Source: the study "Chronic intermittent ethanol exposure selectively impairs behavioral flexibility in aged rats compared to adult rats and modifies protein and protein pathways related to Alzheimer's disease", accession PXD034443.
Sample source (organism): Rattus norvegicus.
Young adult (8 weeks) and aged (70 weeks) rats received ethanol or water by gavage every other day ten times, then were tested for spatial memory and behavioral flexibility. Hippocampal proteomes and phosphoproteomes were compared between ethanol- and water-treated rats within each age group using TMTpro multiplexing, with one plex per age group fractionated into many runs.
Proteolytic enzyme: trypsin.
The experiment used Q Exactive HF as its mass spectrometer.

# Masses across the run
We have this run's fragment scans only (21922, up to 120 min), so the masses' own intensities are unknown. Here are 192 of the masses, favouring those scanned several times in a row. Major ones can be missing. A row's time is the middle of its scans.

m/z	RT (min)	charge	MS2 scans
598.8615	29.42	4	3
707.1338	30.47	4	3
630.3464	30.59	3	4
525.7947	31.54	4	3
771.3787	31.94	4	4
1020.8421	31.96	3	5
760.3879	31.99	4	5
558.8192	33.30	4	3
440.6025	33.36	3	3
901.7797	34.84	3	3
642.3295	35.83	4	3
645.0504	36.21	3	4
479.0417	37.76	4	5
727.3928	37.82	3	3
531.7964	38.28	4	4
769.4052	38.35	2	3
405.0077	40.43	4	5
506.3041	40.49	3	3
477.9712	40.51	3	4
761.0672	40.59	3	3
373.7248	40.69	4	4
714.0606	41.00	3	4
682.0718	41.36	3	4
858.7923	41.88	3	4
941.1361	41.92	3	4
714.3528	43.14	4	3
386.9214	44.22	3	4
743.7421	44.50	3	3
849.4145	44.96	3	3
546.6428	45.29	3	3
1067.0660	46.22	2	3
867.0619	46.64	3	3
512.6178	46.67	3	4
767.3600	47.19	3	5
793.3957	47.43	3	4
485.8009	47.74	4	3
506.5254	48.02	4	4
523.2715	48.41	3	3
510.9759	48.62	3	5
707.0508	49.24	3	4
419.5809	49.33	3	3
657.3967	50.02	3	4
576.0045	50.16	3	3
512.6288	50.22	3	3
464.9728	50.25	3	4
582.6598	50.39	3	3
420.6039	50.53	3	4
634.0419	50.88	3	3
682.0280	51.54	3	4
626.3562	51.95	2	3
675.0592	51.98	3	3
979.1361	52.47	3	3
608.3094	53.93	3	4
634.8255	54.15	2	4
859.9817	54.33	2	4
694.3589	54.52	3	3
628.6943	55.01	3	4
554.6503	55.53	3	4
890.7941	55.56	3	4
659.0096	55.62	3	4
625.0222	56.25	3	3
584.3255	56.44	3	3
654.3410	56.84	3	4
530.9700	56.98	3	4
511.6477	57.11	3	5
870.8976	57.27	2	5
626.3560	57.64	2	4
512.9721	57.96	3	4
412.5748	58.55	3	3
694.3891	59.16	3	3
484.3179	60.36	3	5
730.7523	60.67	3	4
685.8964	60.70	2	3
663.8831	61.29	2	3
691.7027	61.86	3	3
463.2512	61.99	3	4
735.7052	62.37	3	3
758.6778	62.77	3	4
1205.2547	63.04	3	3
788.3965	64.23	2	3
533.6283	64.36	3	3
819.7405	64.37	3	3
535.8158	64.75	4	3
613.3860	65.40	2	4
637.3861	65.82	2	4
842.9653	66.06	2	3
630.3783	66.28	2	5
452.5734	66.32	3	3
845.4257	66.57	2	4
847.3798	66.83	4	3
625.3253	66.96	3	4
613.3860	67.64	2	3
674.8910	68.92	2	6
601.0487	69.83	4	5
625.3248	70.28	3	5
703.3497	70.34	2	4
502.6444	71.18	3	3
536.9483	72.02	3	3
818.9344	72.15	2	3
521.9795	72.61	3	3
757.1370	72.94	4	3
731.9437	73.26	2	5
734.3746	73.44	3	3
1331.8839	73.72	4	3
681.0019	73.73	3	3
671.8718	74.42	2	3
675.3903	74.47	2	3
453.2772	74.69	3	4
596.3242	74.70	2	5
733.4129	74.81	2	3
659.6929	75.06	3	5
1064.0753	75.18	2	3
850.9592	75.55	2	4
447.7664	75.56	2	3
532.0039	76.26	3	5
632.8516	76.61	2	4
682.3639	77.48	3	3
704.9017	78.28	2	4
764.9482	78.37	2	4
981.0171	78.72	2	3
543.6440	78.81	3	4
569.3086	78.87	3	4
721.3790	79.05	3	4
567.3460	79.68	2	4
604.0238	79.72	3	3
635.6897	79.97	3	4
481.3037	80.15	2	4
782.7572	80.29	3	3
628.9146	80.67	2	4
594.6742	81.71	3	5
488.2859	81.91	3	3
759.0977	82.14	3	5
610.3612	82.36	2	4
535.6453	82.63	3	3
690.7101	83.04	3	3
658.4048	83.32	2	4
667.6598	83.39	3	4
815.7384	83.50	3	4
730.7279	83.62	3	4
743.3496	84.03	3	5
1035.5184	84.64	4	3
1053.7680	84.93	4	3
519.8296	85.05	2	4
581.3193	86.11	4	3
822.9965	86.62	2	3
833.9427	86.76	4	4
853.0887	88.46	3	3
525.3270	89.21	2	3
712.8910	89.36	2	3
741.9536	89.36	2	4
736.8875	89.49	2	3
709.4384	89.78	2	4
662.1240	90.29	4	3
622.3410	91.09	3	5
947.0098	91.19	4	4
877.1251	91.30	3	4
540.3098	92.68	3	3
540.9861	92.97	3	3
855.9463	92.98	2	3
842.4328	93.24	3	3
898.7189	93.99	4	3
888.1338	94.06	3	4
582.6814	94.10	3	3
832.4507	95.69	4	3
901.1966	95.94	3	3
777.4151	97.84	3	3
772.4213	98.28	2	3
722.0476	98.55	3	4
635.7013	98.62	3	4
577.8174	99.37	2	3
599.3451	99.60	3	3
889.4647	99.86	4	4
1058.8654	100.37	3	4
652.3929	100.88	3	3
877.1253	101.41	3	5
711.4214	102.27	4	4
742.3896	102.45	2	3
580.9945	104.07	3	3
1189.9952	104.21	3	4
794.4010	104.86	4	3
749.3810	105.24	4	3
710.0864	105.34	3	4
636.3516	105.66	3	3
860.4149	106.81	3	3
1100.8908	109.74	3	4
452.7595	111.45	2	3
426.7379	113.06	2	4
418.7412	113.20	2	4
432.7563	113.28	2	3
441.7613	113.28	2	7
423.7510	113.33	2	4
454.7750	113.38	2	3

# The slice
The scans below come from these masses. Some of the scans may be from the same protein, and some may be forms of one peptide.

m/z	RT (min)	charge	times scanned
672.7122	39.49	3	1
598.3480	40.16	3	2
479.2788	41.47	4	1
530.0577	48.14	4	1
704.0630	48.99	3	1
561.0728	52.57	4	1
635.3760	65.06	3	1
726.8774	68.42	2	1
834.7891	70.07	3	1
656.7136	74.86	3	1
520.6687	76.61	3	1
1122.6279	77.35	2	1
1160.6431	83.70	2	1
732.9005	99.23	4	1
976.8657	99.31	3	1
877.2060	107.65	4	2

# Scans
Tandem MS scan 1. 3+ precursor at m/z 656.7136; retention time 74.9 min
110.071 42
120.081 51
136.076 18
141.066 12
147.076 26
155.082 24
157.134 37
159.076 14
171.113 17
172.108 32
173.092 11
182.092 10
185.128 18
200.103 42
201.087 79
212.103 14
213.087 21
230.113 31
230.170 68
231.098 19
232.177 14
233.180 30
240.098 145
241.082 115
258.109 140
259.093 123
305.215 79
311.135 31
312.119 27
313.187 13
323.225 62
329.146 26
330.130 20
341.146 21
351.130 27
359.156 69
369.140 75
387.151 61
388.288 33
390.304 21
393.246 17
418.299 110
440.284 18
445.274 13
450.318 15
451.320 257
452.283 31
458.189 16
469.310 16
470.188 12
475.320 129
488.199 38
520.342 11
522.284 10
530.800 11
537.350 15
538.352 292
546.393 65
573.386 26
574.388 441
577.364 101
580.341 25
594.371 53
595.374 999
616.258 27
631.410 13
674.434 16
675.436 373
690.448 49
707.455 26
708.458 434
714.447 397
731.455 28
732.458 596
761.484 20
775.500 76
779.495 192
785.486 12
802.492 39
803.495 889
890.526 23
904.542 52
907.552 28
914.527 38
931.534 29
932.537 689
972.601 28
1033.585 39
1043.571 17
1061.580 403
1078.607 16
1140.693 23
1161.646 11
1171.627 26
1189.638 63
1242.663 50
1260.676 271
Matched peaks: y(1) (451.320), y(2) (538.352), y(3) (595.374), y(4) (708.458), y(5) (779.495), y(6) (907.552), b(1) (418.299), b(2) (475.320), b(3) (574.388), b(4) (675.436), b(5) (732.458), b(6) (803.495), b(7) (932.537), b(8) (1061.580), b(9) (1189.638), b(10) (1260.676), y(2)-H2O (520.342), y(3)-H2O (577.364), y(4)-H2O (690.448), y(5)-H2O (761.484), y(6)-NH3 (890.526), y(6)-H2O²⁺ (445.274), b(5)-H2O (714.447), b(6)-H2O (785.486), b(7)-H2O (914.527), b(8)-H2O (1043.571), b(9)-H2O (1171.627), b(10)-H2O (1242.663), a(1) (390.304), a(3) (546.393), a(6) (775.500), a(7) (904.542), a(8) (1033.585), a(9) (1161.646), internal-TG-H2O (141.066), internal-AL-CO (157.134), internal-TG (159.076), internal-LG (171.113), internal-QA-CO (172.108), internal-AE-CO (173.092), internal-AL (185.128), internal-QA (200.103), internal-AE (201.087), internal-TGA-H2O (212.103), internal-TGA (230.113), internal-EE-CO (231.098), internal-EQ-H2O (240.098), internal-EE-H2O (241.082), internal-EQ (258.109), internal-EE (259.093), internal-EQA-H2O (311.135), internal-AEE-H2O (312.119), internal-QAL (313.187), internal-EQA (329.146), internal-AEE (330.130), internal-TGAE (359.156), internal-EEQ-H2O (369.140), internal-EEQ (387.151), internal-AEEQ (458.189), intact tag (305.215)
ID: (+304.21)-LGVTGAEEQALGSK(+304.21) (secure, 99%)

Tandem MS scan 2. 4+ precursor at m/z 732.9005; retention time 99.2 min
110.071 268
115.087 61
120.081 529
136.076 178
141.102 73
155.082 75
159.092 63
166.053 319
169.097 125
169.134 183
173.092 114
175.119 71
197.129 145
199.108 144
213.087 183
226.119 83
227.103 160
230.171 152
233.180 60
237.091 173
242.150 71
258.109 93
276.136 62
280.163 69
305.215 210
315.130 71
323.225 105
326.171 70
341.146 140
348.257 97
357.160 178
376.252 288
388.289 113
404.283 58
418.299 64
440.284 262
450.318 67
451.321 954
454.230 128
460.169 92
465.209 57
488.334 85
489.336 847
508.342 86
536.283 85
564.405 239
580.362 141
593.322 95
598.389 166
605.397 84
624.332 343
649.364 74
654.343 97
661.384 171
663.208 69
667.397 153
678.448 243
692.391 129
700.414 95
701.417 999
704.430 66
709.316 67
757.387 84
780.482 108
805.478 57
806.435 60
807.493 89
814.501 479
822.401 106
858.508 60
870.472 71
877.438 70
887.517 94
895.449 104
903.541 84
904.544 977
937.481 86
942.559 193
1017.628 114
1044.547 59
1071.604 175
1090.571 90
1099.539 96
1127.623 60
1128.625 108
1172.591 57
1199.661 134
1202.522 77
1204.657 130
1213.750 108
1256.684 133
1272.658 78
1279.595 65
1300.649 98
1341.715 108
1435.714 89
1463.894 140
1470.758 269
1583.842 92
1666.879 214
Matched peaks: y(1) (451.321), y(2) (564.405), y(3) (678.448), y(4) (807.493), y(5) (904.544), y(6) (1017.628), y(8) (1213.750), b(1) (376.252), b(2) (489.336), b(4) (701.417), b(5) (814.501), b(6) (942.559), b(7) (1071.604), b(8) (1128.625), b(9) (1199.661), b(10) (1256.684), y(5)-NH3 (887.517), a(1) (348.257), internal-AGP (226.119), internal-EGA (258.109), internal-QEG (315.130), internal-IPD (326.171), internal-PEN (341.146), internal-C(+57.02)PV (357.160), internal-PDLQ (454.230), internal-PAMC(+57.02) (460.169), intact tag (305.215)
ID: (+304.21)-AIPDLQEGAGPAMC(+57.02)PVLPENLK(+304.21) (secure, 99%)

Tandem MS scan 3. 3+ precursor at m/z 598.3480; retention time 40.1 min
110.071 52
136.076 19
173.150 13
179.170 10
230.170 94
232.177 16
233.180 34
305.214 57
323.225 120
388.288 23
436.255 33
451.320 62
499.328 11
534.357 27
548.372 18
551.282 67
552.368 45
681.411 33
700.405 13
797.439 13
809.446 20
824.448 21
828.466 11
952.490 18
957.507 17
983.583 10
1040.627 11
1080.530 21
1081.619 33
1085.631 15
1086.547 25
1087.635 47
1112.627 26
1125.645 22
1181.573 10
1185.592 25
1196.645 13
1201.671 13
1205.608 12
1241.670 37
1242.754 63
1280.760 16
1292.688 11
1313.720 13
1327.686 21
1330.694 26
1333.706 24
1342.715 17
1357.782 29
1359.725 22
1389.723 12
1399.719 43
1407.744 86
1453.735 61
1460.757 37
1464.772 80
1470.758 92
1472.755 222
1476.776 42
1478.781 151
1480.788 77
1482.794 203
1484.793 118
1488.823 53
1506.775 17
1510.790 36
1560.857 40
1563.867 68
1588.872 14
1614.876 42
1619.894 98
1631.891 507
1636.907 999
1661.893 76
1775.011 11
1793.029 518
Matched peaks: y(1) (451.320), y(2) (552.368), y(3) (681.411), y(5) (1242.754), y(6) (1357.782), b(1) (436.255), b(2) (551.282), b(3) (983.583), b(4) (1112.627), b(5) (1241.670), b(6) (1342.715), y(2)-H2O (534.357), parent (1793.029), intact tag (305.214)
ID: (+304.21)-MDK(+304.21)EETK(+304.21) (probable, 90%)

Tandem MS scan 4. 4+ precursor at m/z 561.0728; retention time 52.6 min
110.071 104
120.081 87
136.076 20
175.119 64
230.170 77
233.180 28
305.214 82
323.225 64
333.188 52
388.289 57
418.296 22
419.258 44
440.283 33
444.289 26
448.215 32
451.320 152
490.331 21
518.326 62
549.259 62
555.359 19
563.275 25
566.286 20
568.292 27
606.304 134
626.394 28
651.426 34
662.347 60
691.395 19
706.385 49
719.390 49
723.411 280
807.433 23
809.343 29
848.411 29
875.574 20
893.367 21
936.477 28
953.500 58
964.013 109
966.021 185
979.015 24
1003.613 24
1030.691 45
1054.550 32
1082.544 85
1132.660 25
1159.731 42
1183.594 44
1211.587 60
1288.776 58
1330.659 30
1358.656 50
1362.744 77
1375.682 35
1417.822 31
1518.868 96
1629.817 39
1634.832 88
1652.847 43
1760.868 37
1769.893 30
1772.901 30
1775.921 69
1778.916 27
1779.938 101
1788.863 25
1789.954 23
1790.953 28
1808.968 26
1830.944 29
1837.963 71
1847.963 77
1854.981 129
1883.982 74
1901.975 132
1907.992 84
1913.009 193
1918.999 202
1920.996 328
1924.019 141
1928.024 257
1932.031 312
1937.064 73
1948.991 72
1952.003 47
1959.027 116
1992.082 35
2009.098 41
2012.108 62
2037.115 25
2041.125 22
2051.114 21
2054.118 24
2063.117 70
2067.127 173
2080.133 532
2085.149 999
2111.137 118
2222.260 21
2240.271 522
Matched peaks: y(1) (451.320), y(3) (1030.691), y(4) (1159.731), y(5) (1288.776), y(6) (1417.822), y(7) (1518.868), b(3) (723.411), b(5) (953.500), b(6) (1082.544), b(7) (1211.587), b(8) (1358.656), b(9) (1790.953), b(3)-NH3 (706.385), b(4)-NH3 (807.433), b(5)-NH3 (936.477), a(6) (1054.550), a(7) (1183.594), a(8) (1330.659), Imm-F (120.081), intact tag (305.214)
ID: (+304.21)-RFDTEEEFK(+304.21)K(+304.21) (secure, 99%)

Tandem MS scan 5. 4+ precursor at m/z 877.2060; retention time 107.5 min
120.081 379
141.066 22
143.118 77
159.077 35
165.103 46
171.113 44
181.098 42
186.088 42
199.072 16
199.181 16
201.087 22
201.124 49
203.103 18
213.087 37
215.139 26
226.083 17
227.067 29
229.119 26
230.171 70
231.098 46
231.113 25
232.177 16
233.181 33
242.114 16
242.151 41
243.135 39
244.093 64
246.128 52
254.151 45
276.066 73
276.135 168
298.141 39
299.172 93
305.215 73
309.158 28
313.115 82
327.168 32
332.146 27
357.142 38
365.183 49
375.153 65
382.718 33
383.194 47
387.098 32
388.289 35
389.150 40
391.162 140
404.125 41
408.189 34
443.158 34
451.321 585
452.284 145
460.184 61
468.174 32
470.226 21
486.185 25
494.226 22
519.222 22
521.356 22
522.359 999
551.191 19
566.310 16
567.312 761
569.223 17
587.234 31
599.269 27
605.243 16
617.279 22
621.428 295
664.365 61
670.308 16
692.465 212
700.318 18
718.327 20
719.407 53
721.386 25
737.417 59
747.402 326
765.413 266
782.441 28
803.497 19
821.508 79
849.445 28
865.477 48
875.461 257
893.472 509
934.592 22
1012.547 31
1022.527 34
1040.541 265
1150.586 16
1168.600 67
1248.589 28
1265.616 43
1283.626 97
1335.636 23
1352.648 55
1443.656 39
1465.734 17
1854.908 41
Matched peaks: y(1) (451.321), y(2) (522.359), y(3) (621.428), y(4) (692.465), y(5) (821.508), y(6) (934.592), b(1) (452.284), b(2) (567.312), b(3) (664.365), b(4) (765.413), b(5) (893.472), b(6) (1040.541), b(7) (1168.600), b(8) (1283.626), b(9) (1443.656), b(13) (1854.908), y(5)-H2O (803.497), b(4)-H2O (747.402), b(5)-H2O (875.461), b(6)-H2O (1022.527), b(7)-H2O (1150.586), b(8)-H2O (1265.616), a(4) (737.417), a(5) (865.477), a(6) (1012.547), internal-TG-H2O (141.066), internal-GL-CO (143.118), internal-TG (159.077), internal-GL (171.113), internal-QG (186.088), internal-EA (201.087), internal-DL-CO (201.124), internal-TE-CO (203.103), internal-DP (213.087), internal-LT (215.139), internal-DL (229.119), internal-TE (231.098), internal-IQ (242.151), internal-LE (243.135), internal-QD (244.093), internal-DC(+57.02) (276.066), internal-QF (276.135), internal-IQG (299.172), internal-PTQ-H2O (309.158), internal-PTQ (327.168), internal-TET (332.146), internal-TGTD (375.153), internal-DC(+57.02)I (389.150), internal-FQD (391.162), internal-QDC(+57.02) (404.125), internal-QFQD (519.222), internal-FQDC(+57.02) (551.191), Imm-F (120.081), intact tag (305.215)
ID: (+304.21)-FDPTQFQDC(+57.02)IIQGLTETGTDLEAVAK(+304.21) (secure, 99%)

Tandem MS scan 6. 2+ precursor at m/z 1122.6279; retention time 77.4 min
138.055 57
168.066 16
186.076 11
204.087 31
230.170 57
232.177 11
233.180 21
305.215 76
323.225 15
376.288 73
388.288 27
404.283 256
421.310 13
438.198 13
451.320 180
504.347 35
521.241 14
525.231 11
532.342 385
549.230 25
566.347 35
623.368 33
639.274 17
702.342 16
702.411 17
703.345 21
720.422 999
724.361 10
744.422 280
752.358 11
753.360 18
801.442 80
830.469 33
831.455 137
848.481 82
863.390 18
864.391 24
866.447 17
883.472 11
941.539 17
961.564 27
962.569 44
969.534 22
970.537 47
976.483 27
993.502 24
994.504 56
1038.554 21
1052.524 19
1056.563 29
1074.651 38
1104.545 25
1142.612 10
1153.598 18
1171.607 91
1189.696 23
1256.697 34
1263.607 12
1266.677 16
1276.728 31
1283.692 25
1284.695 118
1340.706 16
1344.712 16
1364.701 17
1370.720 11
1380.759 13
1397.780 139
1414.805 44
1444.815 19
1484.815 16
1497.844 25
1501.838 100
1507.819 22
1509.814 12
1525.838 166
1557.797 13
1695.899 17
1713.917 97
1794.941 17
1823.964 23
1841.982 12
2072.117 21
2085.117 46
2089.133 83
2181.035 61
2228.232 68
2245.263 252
Matched peaks: y(1) (451.320), y(2) (566.347), y(3) (623.368), y(4) (720.422), y(5) (848.481), y(6) (961.564), y(7) (1074.651), b(1) (404.283), b(2) (532.342), b(4) (744.422), b(5) (801.442), b(7) (969.534), b(8) (1056.563), b(10) (1283.692), y(4)-H2O (702.411), y(5)-H2O (830.469), y(5)-NH3 (831.455), y(14)-NH3 (1695.899), b(8)-H2O (1038.554), b(12)-NH3 (1507.819), a(1) (376.288), a(2) (504.347), a(7) (941.539), internal-PDGPA (438.198), internal-PDGPAS (525.231), intact tag (305.215)
ID: (+304.21)-VQPDGPASNLLQPGDK(+304.21) (secure, 99%)

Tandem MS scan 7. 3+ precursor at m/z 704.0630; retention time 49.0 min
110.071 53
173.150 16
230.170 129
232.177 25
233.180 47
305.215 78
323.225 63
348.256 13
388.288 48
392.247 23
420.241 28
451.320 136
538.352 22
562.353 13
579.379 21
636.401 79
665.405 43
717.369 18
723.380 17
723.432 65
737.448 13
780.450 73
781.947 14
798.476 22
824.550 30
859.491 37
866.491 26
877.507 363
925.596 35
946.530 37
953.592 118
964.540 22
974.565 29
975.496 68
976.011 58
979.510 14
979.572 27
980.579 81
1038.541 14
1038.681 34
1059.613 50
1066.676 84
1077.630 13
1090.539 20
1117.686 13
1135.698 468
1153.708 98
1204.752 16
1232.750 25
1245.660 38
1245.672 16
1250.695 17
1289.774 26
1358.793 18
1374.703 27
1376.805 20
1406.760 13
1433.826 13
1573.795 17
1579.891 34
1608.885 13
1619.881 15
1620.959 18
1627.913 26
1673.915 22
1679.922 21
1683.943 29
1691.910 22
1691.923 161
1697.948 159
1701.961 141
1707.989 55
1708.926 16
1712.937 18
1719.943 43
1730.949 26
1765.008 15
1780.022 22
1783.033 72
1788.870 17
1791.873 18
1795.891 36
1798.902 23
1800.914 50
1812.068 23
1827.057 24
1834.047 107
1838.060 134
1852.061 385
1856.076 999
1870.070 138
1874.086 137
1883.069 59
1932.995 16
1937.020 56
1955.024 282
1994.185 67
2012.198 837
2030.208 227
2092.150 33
Matched peaks: y(1) (451.320), y(2) (579.379), y(3) (636.401), y(4) (723.432), y(5) (780.450), y(6) (877.507), b(1) (392.247), b(2) (824.550), b(3) (953.592), b(4) (1066.676), y(2)-NH3 (562.353), y(6)-H2O (859.491), y(7)-H3PO4 (946.530), y(8)-H3PO4 (1059.613), y(10)-H3PO4 (1620.959), b(5)-H3PO4 (1135.698), b(6)-H3PO4 (1232.750), b(7)-H3PO4 (1289.774), b(8)-H3PO4 (1376.805), b(9)-H3PO4 (1433.826), a(3) (925.596), a(4) (1038.681), intact tag (305.215)
ID: (+304.21)-SK(+304.21)ELS(+79.97)PGSGQK(+304.21) (secure, 99%)

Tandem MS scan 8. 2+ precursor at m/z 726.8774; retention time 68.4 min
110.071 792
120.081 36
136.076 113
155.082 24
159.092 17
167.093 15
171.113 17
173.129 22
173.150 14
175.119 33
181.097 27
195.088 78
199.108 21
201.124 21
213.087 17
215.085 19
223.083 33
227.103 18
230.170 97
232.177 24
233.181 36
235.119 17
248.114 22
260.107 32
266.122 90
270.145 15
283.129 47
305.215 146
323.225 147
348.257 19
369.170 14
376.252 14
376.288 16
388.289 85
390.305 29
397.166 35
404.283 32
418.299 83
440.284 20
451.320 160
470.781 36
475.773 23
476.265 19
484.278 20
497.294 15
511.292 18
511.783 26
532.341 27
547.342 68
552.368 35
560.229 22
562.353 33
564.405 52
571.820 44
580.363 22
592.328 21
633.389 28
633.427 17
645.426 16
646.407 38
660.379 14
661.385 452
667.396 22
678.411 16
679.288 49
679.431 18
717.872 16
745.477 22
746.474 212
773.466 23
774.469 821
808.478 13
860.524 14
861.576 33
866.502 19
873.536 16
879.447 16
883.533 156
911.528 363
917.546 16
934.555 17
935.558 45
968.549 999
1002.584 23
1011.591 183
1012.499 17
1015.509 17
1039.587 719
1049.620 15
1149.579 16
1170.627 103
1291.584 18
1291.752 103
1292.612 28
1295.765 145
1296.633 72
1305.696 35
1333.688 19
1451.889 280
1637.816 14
Matched peaks: y(2) (283.129), y(6) (679.288), b(1) (418.299), b(2) (547.342), b(3) (661.385), b(4) (774.469), b(5) (911.528), b(6) (968.549), b(7) (1039.587), b(8) (1170.627), b(9) (1333.688), b(6)-H2O²⁺ (475.773), b(6)-NH3²⁺ (476.265), b(7)-H2O²⁺ (511.292), b(7)-NH3²⁺ (511.783), a(1) (390.305), a(3) (633.389), a(4) (746.474), a(5) (883.533), a(7) (1011.591), a(9) (1305.696), parent-H2O²⁺ (717.872), internal-HG-CO (167.093), internal-HG (195.088), internal-GAM (260.107), internal-HGAM (397.166), Imm-H (110.071), Imm-Y (136.076), intact tag (305.215)
ID: (+304.21)-LENLHGAMYT (secure, 99%)

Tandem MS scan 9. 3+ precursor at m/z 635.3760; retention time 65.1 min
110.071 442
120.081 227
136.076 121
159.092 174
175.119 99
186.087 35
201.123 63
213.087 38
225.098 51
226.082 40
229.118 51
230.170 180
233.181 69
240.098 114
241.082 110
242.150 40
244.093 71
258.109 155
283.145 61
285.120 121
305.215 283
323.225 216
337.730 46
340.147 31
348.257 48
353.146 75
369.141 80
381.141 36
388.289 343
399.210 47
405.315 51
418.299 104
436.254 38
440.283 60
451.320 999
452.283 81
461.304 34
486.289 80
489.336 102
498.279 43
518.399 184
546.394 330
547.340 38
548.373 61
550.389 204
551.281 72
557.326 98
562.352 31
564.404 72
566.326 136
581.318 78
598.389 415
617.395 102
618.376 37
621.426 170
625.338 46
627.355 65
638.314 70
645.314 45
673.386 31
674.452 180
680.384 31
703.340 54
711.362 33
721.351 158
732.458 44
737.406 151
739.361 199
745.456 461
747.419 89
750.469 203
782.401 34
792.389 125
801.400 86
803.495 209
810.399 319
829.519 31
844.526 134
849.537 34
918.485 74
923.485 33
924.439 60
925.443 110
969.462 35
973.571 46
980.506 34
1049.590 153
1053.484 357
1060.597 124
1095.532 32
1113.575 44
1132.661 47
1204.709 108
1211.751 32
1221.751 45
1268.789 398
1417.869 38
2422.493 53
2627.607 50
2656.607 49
Matched peaks: y(1) (451.320), y(2) (598.389), y(3) (745.456), y(4) (844.526), y(5) (973.571), b(2) (546.394), b(3) (674.452), b(3)²⁺ (337.730), b(4) (803.495), b(6) (1060.597), a(1) (405.315), a(2) (518.399), Imm-F (120.081), intact tag (305.215)
ID: K(+304.21)LQEQEVFFK(+304.21) (secure, 98%)

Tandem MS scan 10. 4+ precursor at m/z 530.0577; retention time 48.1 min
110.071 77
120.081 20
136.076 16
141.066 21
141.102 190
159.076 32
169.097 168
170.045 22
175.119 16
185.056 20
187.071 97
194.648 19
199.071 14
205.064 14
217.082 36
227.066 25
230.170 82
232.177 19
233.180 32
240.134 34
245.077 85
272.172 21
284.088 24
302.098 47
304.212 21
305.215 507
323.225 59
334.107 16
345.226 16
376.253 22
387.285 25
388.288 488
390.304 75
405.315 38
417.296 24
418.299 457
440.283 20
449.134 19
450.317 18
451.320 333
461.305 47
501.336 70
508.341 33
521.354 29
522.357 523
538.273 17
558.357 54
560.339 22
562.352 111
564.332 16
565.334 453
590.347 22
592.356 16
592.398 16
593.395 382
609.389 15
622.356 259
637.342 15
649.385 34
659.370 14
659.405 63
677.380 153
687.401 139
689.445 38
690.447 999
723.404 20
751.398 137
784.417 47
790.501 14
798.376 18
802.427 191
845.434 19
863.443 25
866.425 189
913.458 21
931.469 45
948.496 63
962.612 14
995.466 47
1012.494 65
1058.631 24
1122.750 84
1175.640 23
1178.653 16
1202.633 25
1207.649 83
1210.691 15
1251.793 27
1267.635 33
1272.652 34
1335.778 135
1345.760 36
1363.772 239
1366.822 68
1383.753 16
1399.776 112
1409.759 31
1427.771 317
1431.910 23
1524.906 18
Matched peaks: y(1) (451.320), y(2) (522.357), y(3) (593.395), y(4) (690.447), y(5) (1122.750), y(6) (1251.793), y(7) (1366.822), b(1) (418.299), b(2) (565.334), b(3) (622.356), b(4) (751.398), b(5) (866.425), b(6) (995.466), b(7) (1427.771), b(2)-CH4SO (501.336), b(3)-CH4SO (558.357), b(4)-CH4SO (687.401), b(5)-CH4SO (802.427), b(6)-CH4SO (931.469), b(7)-CH4SO (1363.772), b(7)-H2O (1409.759), a(1) (390.304), a(4) (723.404), a(7) (1399.776), internal-PA-CO (141.102), internal-GE-CO (159.076), internal-PA (169.097), internal-GE (187.071), internal-M(+15.99)G (205.064), internal-ED-CO (217.082), internal-ED-H2O (227.066), internal-PAA (240.134), internal-ED (245.077), internal-GED-H2O (284.088), internal-GED (302.098), internal-M(+15.99)GE (334.107), internal-M(+15.99)GED (449.134), internal-EK(+304.21) (562.352), internal-DEK(+304.21)-H2O (659.370), internal-EK(+304.21)P (659.405), internal-DEK(+304.21) (677.380), intact tag (305.215)
ID: (+304.21)-LM(+15.99)GEDEK(+304.21)PAAK(+304.21) (secure, 99%)

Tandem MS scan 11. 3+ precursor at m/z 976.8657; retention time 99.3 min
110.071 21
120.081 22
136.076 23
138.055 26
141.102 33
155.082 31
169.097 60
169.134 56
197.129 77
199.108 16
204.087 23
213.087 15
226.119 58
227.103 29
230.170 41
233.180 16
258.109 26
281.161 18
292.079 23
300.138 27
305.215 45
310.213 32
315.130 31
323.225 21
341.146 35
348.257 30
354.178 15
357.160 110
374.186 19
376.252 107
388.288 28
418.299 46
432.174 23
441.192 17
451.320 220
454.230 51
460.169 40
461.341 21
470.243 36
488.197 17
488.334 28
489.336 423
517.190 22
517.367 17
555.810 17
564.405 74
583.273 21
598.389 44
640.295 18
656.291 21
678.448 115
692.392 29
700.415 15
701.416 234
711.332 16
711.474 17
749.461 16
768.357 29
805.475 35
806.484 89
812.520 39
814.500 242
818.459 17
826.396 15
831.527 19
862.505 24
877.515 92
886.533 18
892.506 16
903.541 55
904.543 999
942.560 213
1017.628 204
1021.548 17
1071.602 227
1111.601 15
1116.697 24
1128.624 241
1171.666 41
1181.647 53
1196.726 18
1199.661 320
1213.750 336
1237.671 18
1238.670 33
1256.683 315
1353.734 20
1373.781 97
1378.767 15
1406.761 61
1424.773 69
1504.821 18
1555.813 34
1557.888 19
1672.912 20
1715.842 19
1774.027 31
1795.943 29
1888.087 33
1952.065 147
Same neutral mass as scan 2, in a different charge state and at about the same time. Recurring here: that scan's b(9), b(10), y(1), y(2), y(3), y(5), y(6) and y(8).
Matched peaks: y(1) (451.320), y(2) (564.405), y(3) (678.448), y(5) (904.543), y(6) (1017.628), y(7) (1116.697), y(8) (1213.750), y(9) (1373.781), y(10) (1504.821), y(12) (1672.912), b(1) (376.252), b(2) (489.336), b(4) (701.416), b(5) (814.500), b(6) (942.560), b(7) (1071.602), b(8) (1128.624), b(9) (1199.661), b(10) (1256.683), b(11) (1353.734), b(12) (1424.773), b(13) (1555.813), b(14) (1715.842), y(5)-H2O (886.533), y(8)-NH3 (1196.726), b(8)-NH3 (1111.601), b(9)-H2O (1181.647), b(10)-H2O (1238.670), b(12)-H2O (1406.761), a(1) (348.257), a(2) (461.341), a(9) (1171.666), internal-PA-CO (141.102), internal-GP (155.082), internal-PA (169.097), internal-PV-CO (169.134), internal-PV (197.129), internal-PE-CO (199.108), internal-PD (213.087), internal-AGP (226.119), internal-PE (227.103), internal-QE (258.109), internal-MC(+57.02) (292.079), internal-PAM (300.138), internal-PVL (310.213), internal-QEG (315.130), internal-PEN (341.146), internal-C(+57.02)PV (357.160), internal-PDLQ (454.230), internal-PAMC(+57.02) (460.169), internal-C(+57.02)PVL (470.243), internal-MC(+57.02)PV (488.197), internal-PDLQE (583.273), internal-PDLQEG (640.295), internal-PAMC(+57.02)PV (656.291), intact tag (305.215)
ID: (+304.21)-AIPDLQEGAGPAMC(+57.02)PVLPENLK(+304.21) (secure, 99%)
Another precursor seems to contribute: (+304.21)-SSNVLSEDQDSYLC(+57.02)NVTLFK(+304.21) [z=3] - y(2) (598.389), b(4) (692.392), y(3) (711.474), b(5) (805.475), y(4) (812.520), b(6) (892.506), b(7) (1021.548)

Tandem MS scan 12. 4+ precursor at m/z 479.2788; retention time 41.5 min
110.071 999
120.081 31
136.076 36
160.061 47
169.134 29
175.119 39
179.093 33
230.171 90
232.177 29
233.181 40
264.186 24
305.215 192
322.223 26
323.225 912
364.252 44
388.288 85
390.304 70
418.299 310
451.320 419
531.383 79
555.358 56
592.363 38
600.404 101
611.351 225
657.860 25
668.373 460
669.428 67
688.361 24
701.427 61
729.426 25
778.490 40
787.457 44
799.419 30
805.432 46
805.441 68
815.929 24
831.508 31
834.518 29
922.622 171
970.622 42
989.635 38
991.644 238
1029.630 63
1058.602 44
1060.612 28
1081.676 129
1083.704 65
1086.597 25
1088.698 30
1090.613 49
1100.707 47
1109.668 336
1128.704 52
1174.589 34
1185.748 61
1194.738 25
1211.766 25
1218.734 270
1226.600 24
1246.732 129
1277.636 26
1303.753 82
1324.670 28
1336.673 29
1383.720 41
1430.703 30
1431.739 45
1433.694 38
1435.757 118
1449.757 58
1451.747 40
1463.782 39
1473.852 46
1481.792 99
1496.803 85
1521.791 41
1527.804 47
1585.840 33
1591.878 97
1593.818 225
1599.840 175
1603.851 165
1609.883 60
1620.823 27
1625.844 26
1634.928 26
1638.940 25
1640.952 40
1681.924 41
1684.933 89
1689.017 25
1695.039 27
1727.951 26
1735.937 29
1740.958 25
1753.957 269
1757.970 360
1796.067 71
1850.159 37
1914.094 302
Matched peaks: no assignments
ID: no reliable match

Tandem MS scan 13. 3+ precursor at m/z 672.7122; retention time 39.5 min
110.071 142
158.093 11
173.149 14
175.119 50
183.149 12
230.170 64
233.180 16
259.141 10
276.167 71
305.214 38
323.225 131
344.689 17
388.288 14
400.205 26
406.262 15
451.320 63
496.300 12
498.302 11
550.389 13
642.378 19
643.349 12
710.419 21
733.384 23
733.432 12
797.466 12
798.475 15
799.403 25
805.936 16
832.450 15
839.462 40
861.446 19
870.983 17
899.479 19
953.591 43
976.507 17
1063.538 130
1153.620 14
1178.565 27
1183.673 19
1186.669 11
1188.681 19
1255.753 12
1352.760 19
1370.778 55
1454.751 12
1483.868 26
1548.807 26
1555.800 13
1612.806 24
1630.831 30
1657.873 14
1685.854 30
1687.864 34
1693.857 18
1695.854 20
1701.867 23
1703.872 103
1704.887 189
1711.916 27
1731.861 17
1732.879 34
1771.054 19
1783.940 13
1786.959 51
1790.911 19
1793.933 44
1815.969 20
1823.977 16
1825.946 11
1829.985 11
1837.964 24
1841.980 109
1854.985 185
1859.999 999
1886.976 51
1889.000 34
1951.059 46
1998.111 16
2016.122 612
Matched peaks: y(1) (175.119), y(2) (276.167), y(6) (733.384), y(7) (832.450), y(9) (976.507), y(10) (1063.538), y(11) (1178.565), y(12)²⁺ (805.936), b(1) (406.262), b(3) (953.591), b(7)²⁺ (642.378), b(8) (1370.778), b(9) (1483.868), b(11)²⁺ (870.983), y(1)-NH3 (158.093), y(2)-NH3 (259.141), b(8)-H2O (1352.760), b(9)-H2O²⁺ (733.432), b(10)-H2O²⁺ (797.466), parent (2016.122), intact tag (305.214)
ID: (+304.21)-TK(+304.21)DSGSVSLQETR (secure, 99%)

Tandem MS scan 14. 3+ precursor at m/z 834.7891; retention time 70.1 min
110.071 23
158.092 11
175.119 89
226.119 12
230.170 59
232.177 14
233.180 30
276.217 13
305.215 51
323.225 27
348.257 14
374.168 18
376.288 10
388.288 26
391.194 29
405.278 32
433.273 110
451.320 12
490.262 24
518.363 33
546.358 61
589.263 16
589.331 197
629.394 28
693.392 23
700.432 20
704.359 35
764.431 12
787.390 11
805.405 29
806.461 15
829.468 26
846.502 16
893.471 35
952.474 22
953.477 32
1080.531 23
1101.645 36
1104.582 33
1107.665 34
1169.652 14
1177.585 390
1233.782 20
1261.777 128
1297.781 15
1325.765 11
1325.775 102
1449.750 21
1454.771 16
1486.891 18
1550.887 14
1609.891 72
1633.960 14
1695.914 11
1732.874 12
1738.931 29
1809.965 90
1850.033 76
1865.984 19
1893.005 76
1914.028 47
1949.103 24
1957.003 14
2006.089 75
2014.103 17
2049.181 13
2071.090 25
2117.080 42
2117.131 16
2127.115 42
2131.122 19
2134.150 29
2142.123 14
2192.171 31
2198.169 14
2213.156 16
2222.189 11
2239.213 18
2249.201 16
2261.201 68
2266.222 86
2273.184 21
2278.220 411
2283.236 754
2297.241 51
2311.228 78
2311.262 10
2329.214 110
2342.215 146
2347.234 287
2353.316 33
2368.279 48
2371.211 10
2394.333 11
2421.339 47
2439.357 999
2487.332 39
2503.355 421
Matched peaks: y(1) (175.119), y(3) (391.194), y(4) (490.262), y(5) (589.331), y(6) (704.359), y(7) (805.405), y(8) (952.474), y(9) (1080.531), y(10) (1177.585), y(11) (1609.891), y(12) (1738.931), y(13) (1809.965), y(14) (1957.003), b(1) (433.273), b(2) (546.358), b(3) (693.392), b(4) (764.431), b(5) (893.471), b(6) (1325.775), b(8) (1550.887), b(11) (1914.028), y(1)-NH3 (158.092), y(3)-NH3 (374.168), y(7)-H2O (787.390), y(14)-CH4SO (1893.005), y(15)-CH4SO (2006.089), b(3)-CH4SO (629.394), b(4)-CH4SO (700.432), b(5)-CH4SO (829.468), b(6)-CH4SO (1261.777), b(8)-CH4SO (1486.891), b(9)-CH4SO (1633.960), b(11)-CH4SO (1850.033), b(12)-CH4SO (1949.103), b(15)-NH3 (2311.228), a(1) (405.278), a(2) (518.363), a(6) (1297.781), internal-PQFTD (589.263), intact tag (305.215)
ID: (+304.21)-QLM(+15.99)AEK(+304.21)PQFTDVVSER (secure, 99%)

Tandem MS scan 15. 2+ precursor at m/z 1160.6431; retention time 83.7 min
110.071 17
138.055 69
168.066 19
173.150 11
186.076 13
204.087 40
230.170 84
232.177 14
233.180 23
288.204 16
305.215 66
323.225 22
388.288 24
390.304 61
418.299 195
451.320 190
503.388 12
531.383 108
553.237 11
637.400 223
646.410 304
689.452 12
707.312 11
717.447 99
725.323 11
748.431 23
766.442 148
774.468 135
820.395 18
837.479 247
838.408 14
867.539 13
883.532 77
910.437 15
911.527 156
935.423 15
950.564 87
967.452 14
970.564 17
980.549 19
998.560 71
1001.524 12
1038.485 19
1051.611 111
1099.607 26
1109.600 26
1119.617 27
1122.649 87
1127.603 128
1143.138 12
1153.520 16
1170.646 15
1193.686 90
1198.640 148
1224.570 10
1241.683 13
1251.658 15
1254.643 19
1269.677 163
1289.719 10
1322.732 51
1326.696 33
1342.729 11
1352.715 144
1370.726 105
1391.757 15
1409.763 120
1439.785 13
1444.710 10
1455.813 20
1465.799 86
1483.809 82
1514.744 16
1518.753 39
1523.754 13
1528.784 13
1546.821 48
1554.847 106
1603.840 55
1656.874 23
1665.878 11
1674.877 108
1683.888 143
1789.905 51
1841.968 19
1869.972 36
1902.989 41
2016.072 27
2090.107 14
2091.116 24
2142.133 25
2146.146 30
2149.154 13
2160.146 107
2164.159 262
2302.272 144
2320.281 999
Matched peaks: y(1) (451.320), y(2) (637.400), y(3) (766.442), y(4) (837.479), y(5) (950.564), y(6) (1051.611), y(7) (1122.649), y(8) (1193.686), y(9) (1322.732), y(10) (1409.763), y(11) (1546.821), y(12) (1603.840), y(13) (1674.877), y(14) (1789.905), y(15) (1902.989), b(1) (418.299), b(2) (531.383), b(3) (646.410), b(4) (717.447), b(5) (774.468), b(6) (911.527), b(7) (998.560), b(8) (1127.603), b(9) (1198.640), b(10) (1269.677), b(11) (1370.726), b(12) (1483.809), b(13) (1554.847), b(14) (1683.888), b(15) (1869.972), y(3)-H2O (748.431), y(10)-H2O (1391.757), y(13)-H2O (1656.874), b(7)-H2O (980.549), b(8)-H2O (1109.600), b(10)-H2O (1251.658), b(11)-H2O (1352.715), b(12)-H2O (1465.799), b(14)-H2O (1665.878), a(1) (390.304), a(2) (503.388), a(4) (689.452), a(6) (883.532), a(7) (970.564), a(8) (1099.607), a(9) (1170.646), a(10) (1241.683), a(11) (1342.729), a(12) (1455.813), a(15) (1841.968), parent (2320.281), Imm-H (110.071), intact tag (305.215)
ID: (+304.21)-LIDAGHSEAATIAEWK(+304.21) (secure, 99%)

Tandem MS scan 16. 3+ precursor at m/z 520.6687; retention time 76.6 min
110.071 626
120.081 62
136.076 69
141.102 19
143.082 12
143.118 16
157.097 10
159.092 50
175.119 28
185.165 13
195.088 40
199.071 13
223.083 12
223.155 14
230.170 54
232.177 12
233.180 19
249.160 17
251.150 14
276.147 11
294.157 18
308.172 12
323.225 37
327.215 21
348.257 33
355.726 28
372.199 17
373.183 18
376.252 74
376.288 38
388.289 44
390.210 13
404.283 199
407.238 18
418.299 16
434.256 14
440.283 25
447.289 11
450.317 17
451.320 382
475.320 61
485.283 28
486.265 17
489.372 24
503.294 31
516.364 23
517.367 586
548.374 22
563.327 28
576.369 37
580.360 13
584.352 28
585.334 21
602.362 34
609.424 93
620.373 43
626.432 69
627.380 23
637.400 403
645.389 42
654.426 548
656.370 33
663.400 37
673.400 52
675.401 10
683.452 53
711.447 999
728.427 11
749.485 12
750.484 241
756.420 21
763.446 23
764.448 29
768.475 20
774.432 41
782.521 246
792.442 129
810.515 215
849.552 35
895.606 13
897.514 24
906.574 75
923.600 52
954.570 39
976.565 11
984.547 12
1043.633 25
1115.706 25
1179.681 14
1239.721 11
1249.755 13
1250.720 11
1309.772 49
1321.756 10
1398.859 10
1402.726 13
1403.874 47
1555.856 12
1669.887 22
Matched peaks: y(1) (451.320), y(2) (637.400), y(3) (750.484), y(4) (849.552), y(5) (906.574), y(6) (1043.633), b(1) (404.283), b(2) (517.367), b(3) (654.426), b(4) (711.447), b(5) (810.515), b(6) (923.600), y(2)-NH3 (620.373), a(1) (376.288), a(2) (489.372), a(3) (626.432), a(4) (683.452), a(5) (782.521), a(6) (895.606), internal-GV (157.097), internal-HG (195.088), internal-LH-CO (223.155), internal-LH (251.150), internal-HGV (294.157), internal-LHG (308.172), internal-LHGV (407.238), Imm-H (110.071), Imm-W (159.092)
ID: (+304.21)-VLHGVLWK(+304.21) (secure, 99%)

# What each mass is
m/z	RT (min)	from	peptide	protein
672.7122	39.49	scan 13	(+304.21)-TK(+304.21)DSGSVSLQETR	Slk
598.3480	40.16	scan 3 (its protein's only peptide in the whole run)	(+304.21)-MDK(+304.21)EETK(+304.21)	Calu (rests on one peptide)
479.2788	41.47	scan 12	no label	-
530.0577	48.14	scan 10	(+304.21)-LM(+15.99)GEDEK(+304.21)PAAK(+304.21)	Pfdn2
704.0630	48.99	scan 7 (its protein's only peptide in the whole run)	(+304.21)-SK(+304.21)ELS(+79.97)PGSGQK(+304.21)	Arhgap44 (rests on one peptide)
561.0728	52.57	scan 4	(+304.21)-RFDTEEEFK(+304.21)K(+304.21)	Rars1
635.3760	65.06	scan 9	K(+304.21)LQEQEVFFK(+304.21)	Slk
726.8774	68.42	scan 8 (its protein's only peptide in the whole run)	(+304.21)-LENLHGAMYT	Rnf181 (rests on one peptide)
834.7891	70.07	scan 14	(+304.21)-QLM(+15.99)AEK(+304.21)PQFTDVVSER	Spectrin beta chain (A6HCB4)
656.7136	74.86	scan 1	(+304.21)-LGVTGAEEQALGSK(+304.21)	Slk
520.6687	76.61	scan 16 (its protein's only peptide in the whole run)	(+304.21)-VLHGVLWK(+304.21)	Trmt2a (rests on one peptide)
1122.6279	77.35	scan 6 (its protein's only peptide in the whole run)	(+304.21)-VQPDGPASNLLQPGDK(+304.21)	Lrrc7 (rests on one peptide)
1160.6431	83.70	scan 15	(+304.21)-LIDAGHSEAATIAEWK(+304.21)	Spectrin beta chain (A6HCB4)
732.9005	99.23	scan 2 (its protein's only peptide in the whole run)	(+304.21)-AIPDLQEGAGPAMC(+57.02)PVLPENLK(+304.21)	Nacad (rests on one peptide)
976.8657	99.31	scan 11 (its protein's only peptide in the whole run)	(+304.21)-AIPDLQEGAGPAMC(+57.02)PVLPENLK(+304.21)	Nacad (rests on one peptide)
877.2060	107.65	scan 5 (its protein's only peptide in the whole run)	(+304.21)-FDPTQFQDC(+57.02)IIQGLTETGTDLEAVAK(+304.21)	Bzw1 (rests on one peptide)

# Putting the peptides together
- Scans 1, 9 and 13: 3 peptides of STE20-like serine/threonine-protein kinase (Slk, O08815). These scans cover residues 656-669, 773-785 and 1164-1173 of its 1206 residues.
- Scans 14 and 15: 2 peptides of Spectrin beta chain (LOC314251, A6HCB4). These scans cover residues 1338-1353 and 1767-1782 of its 2347 residues.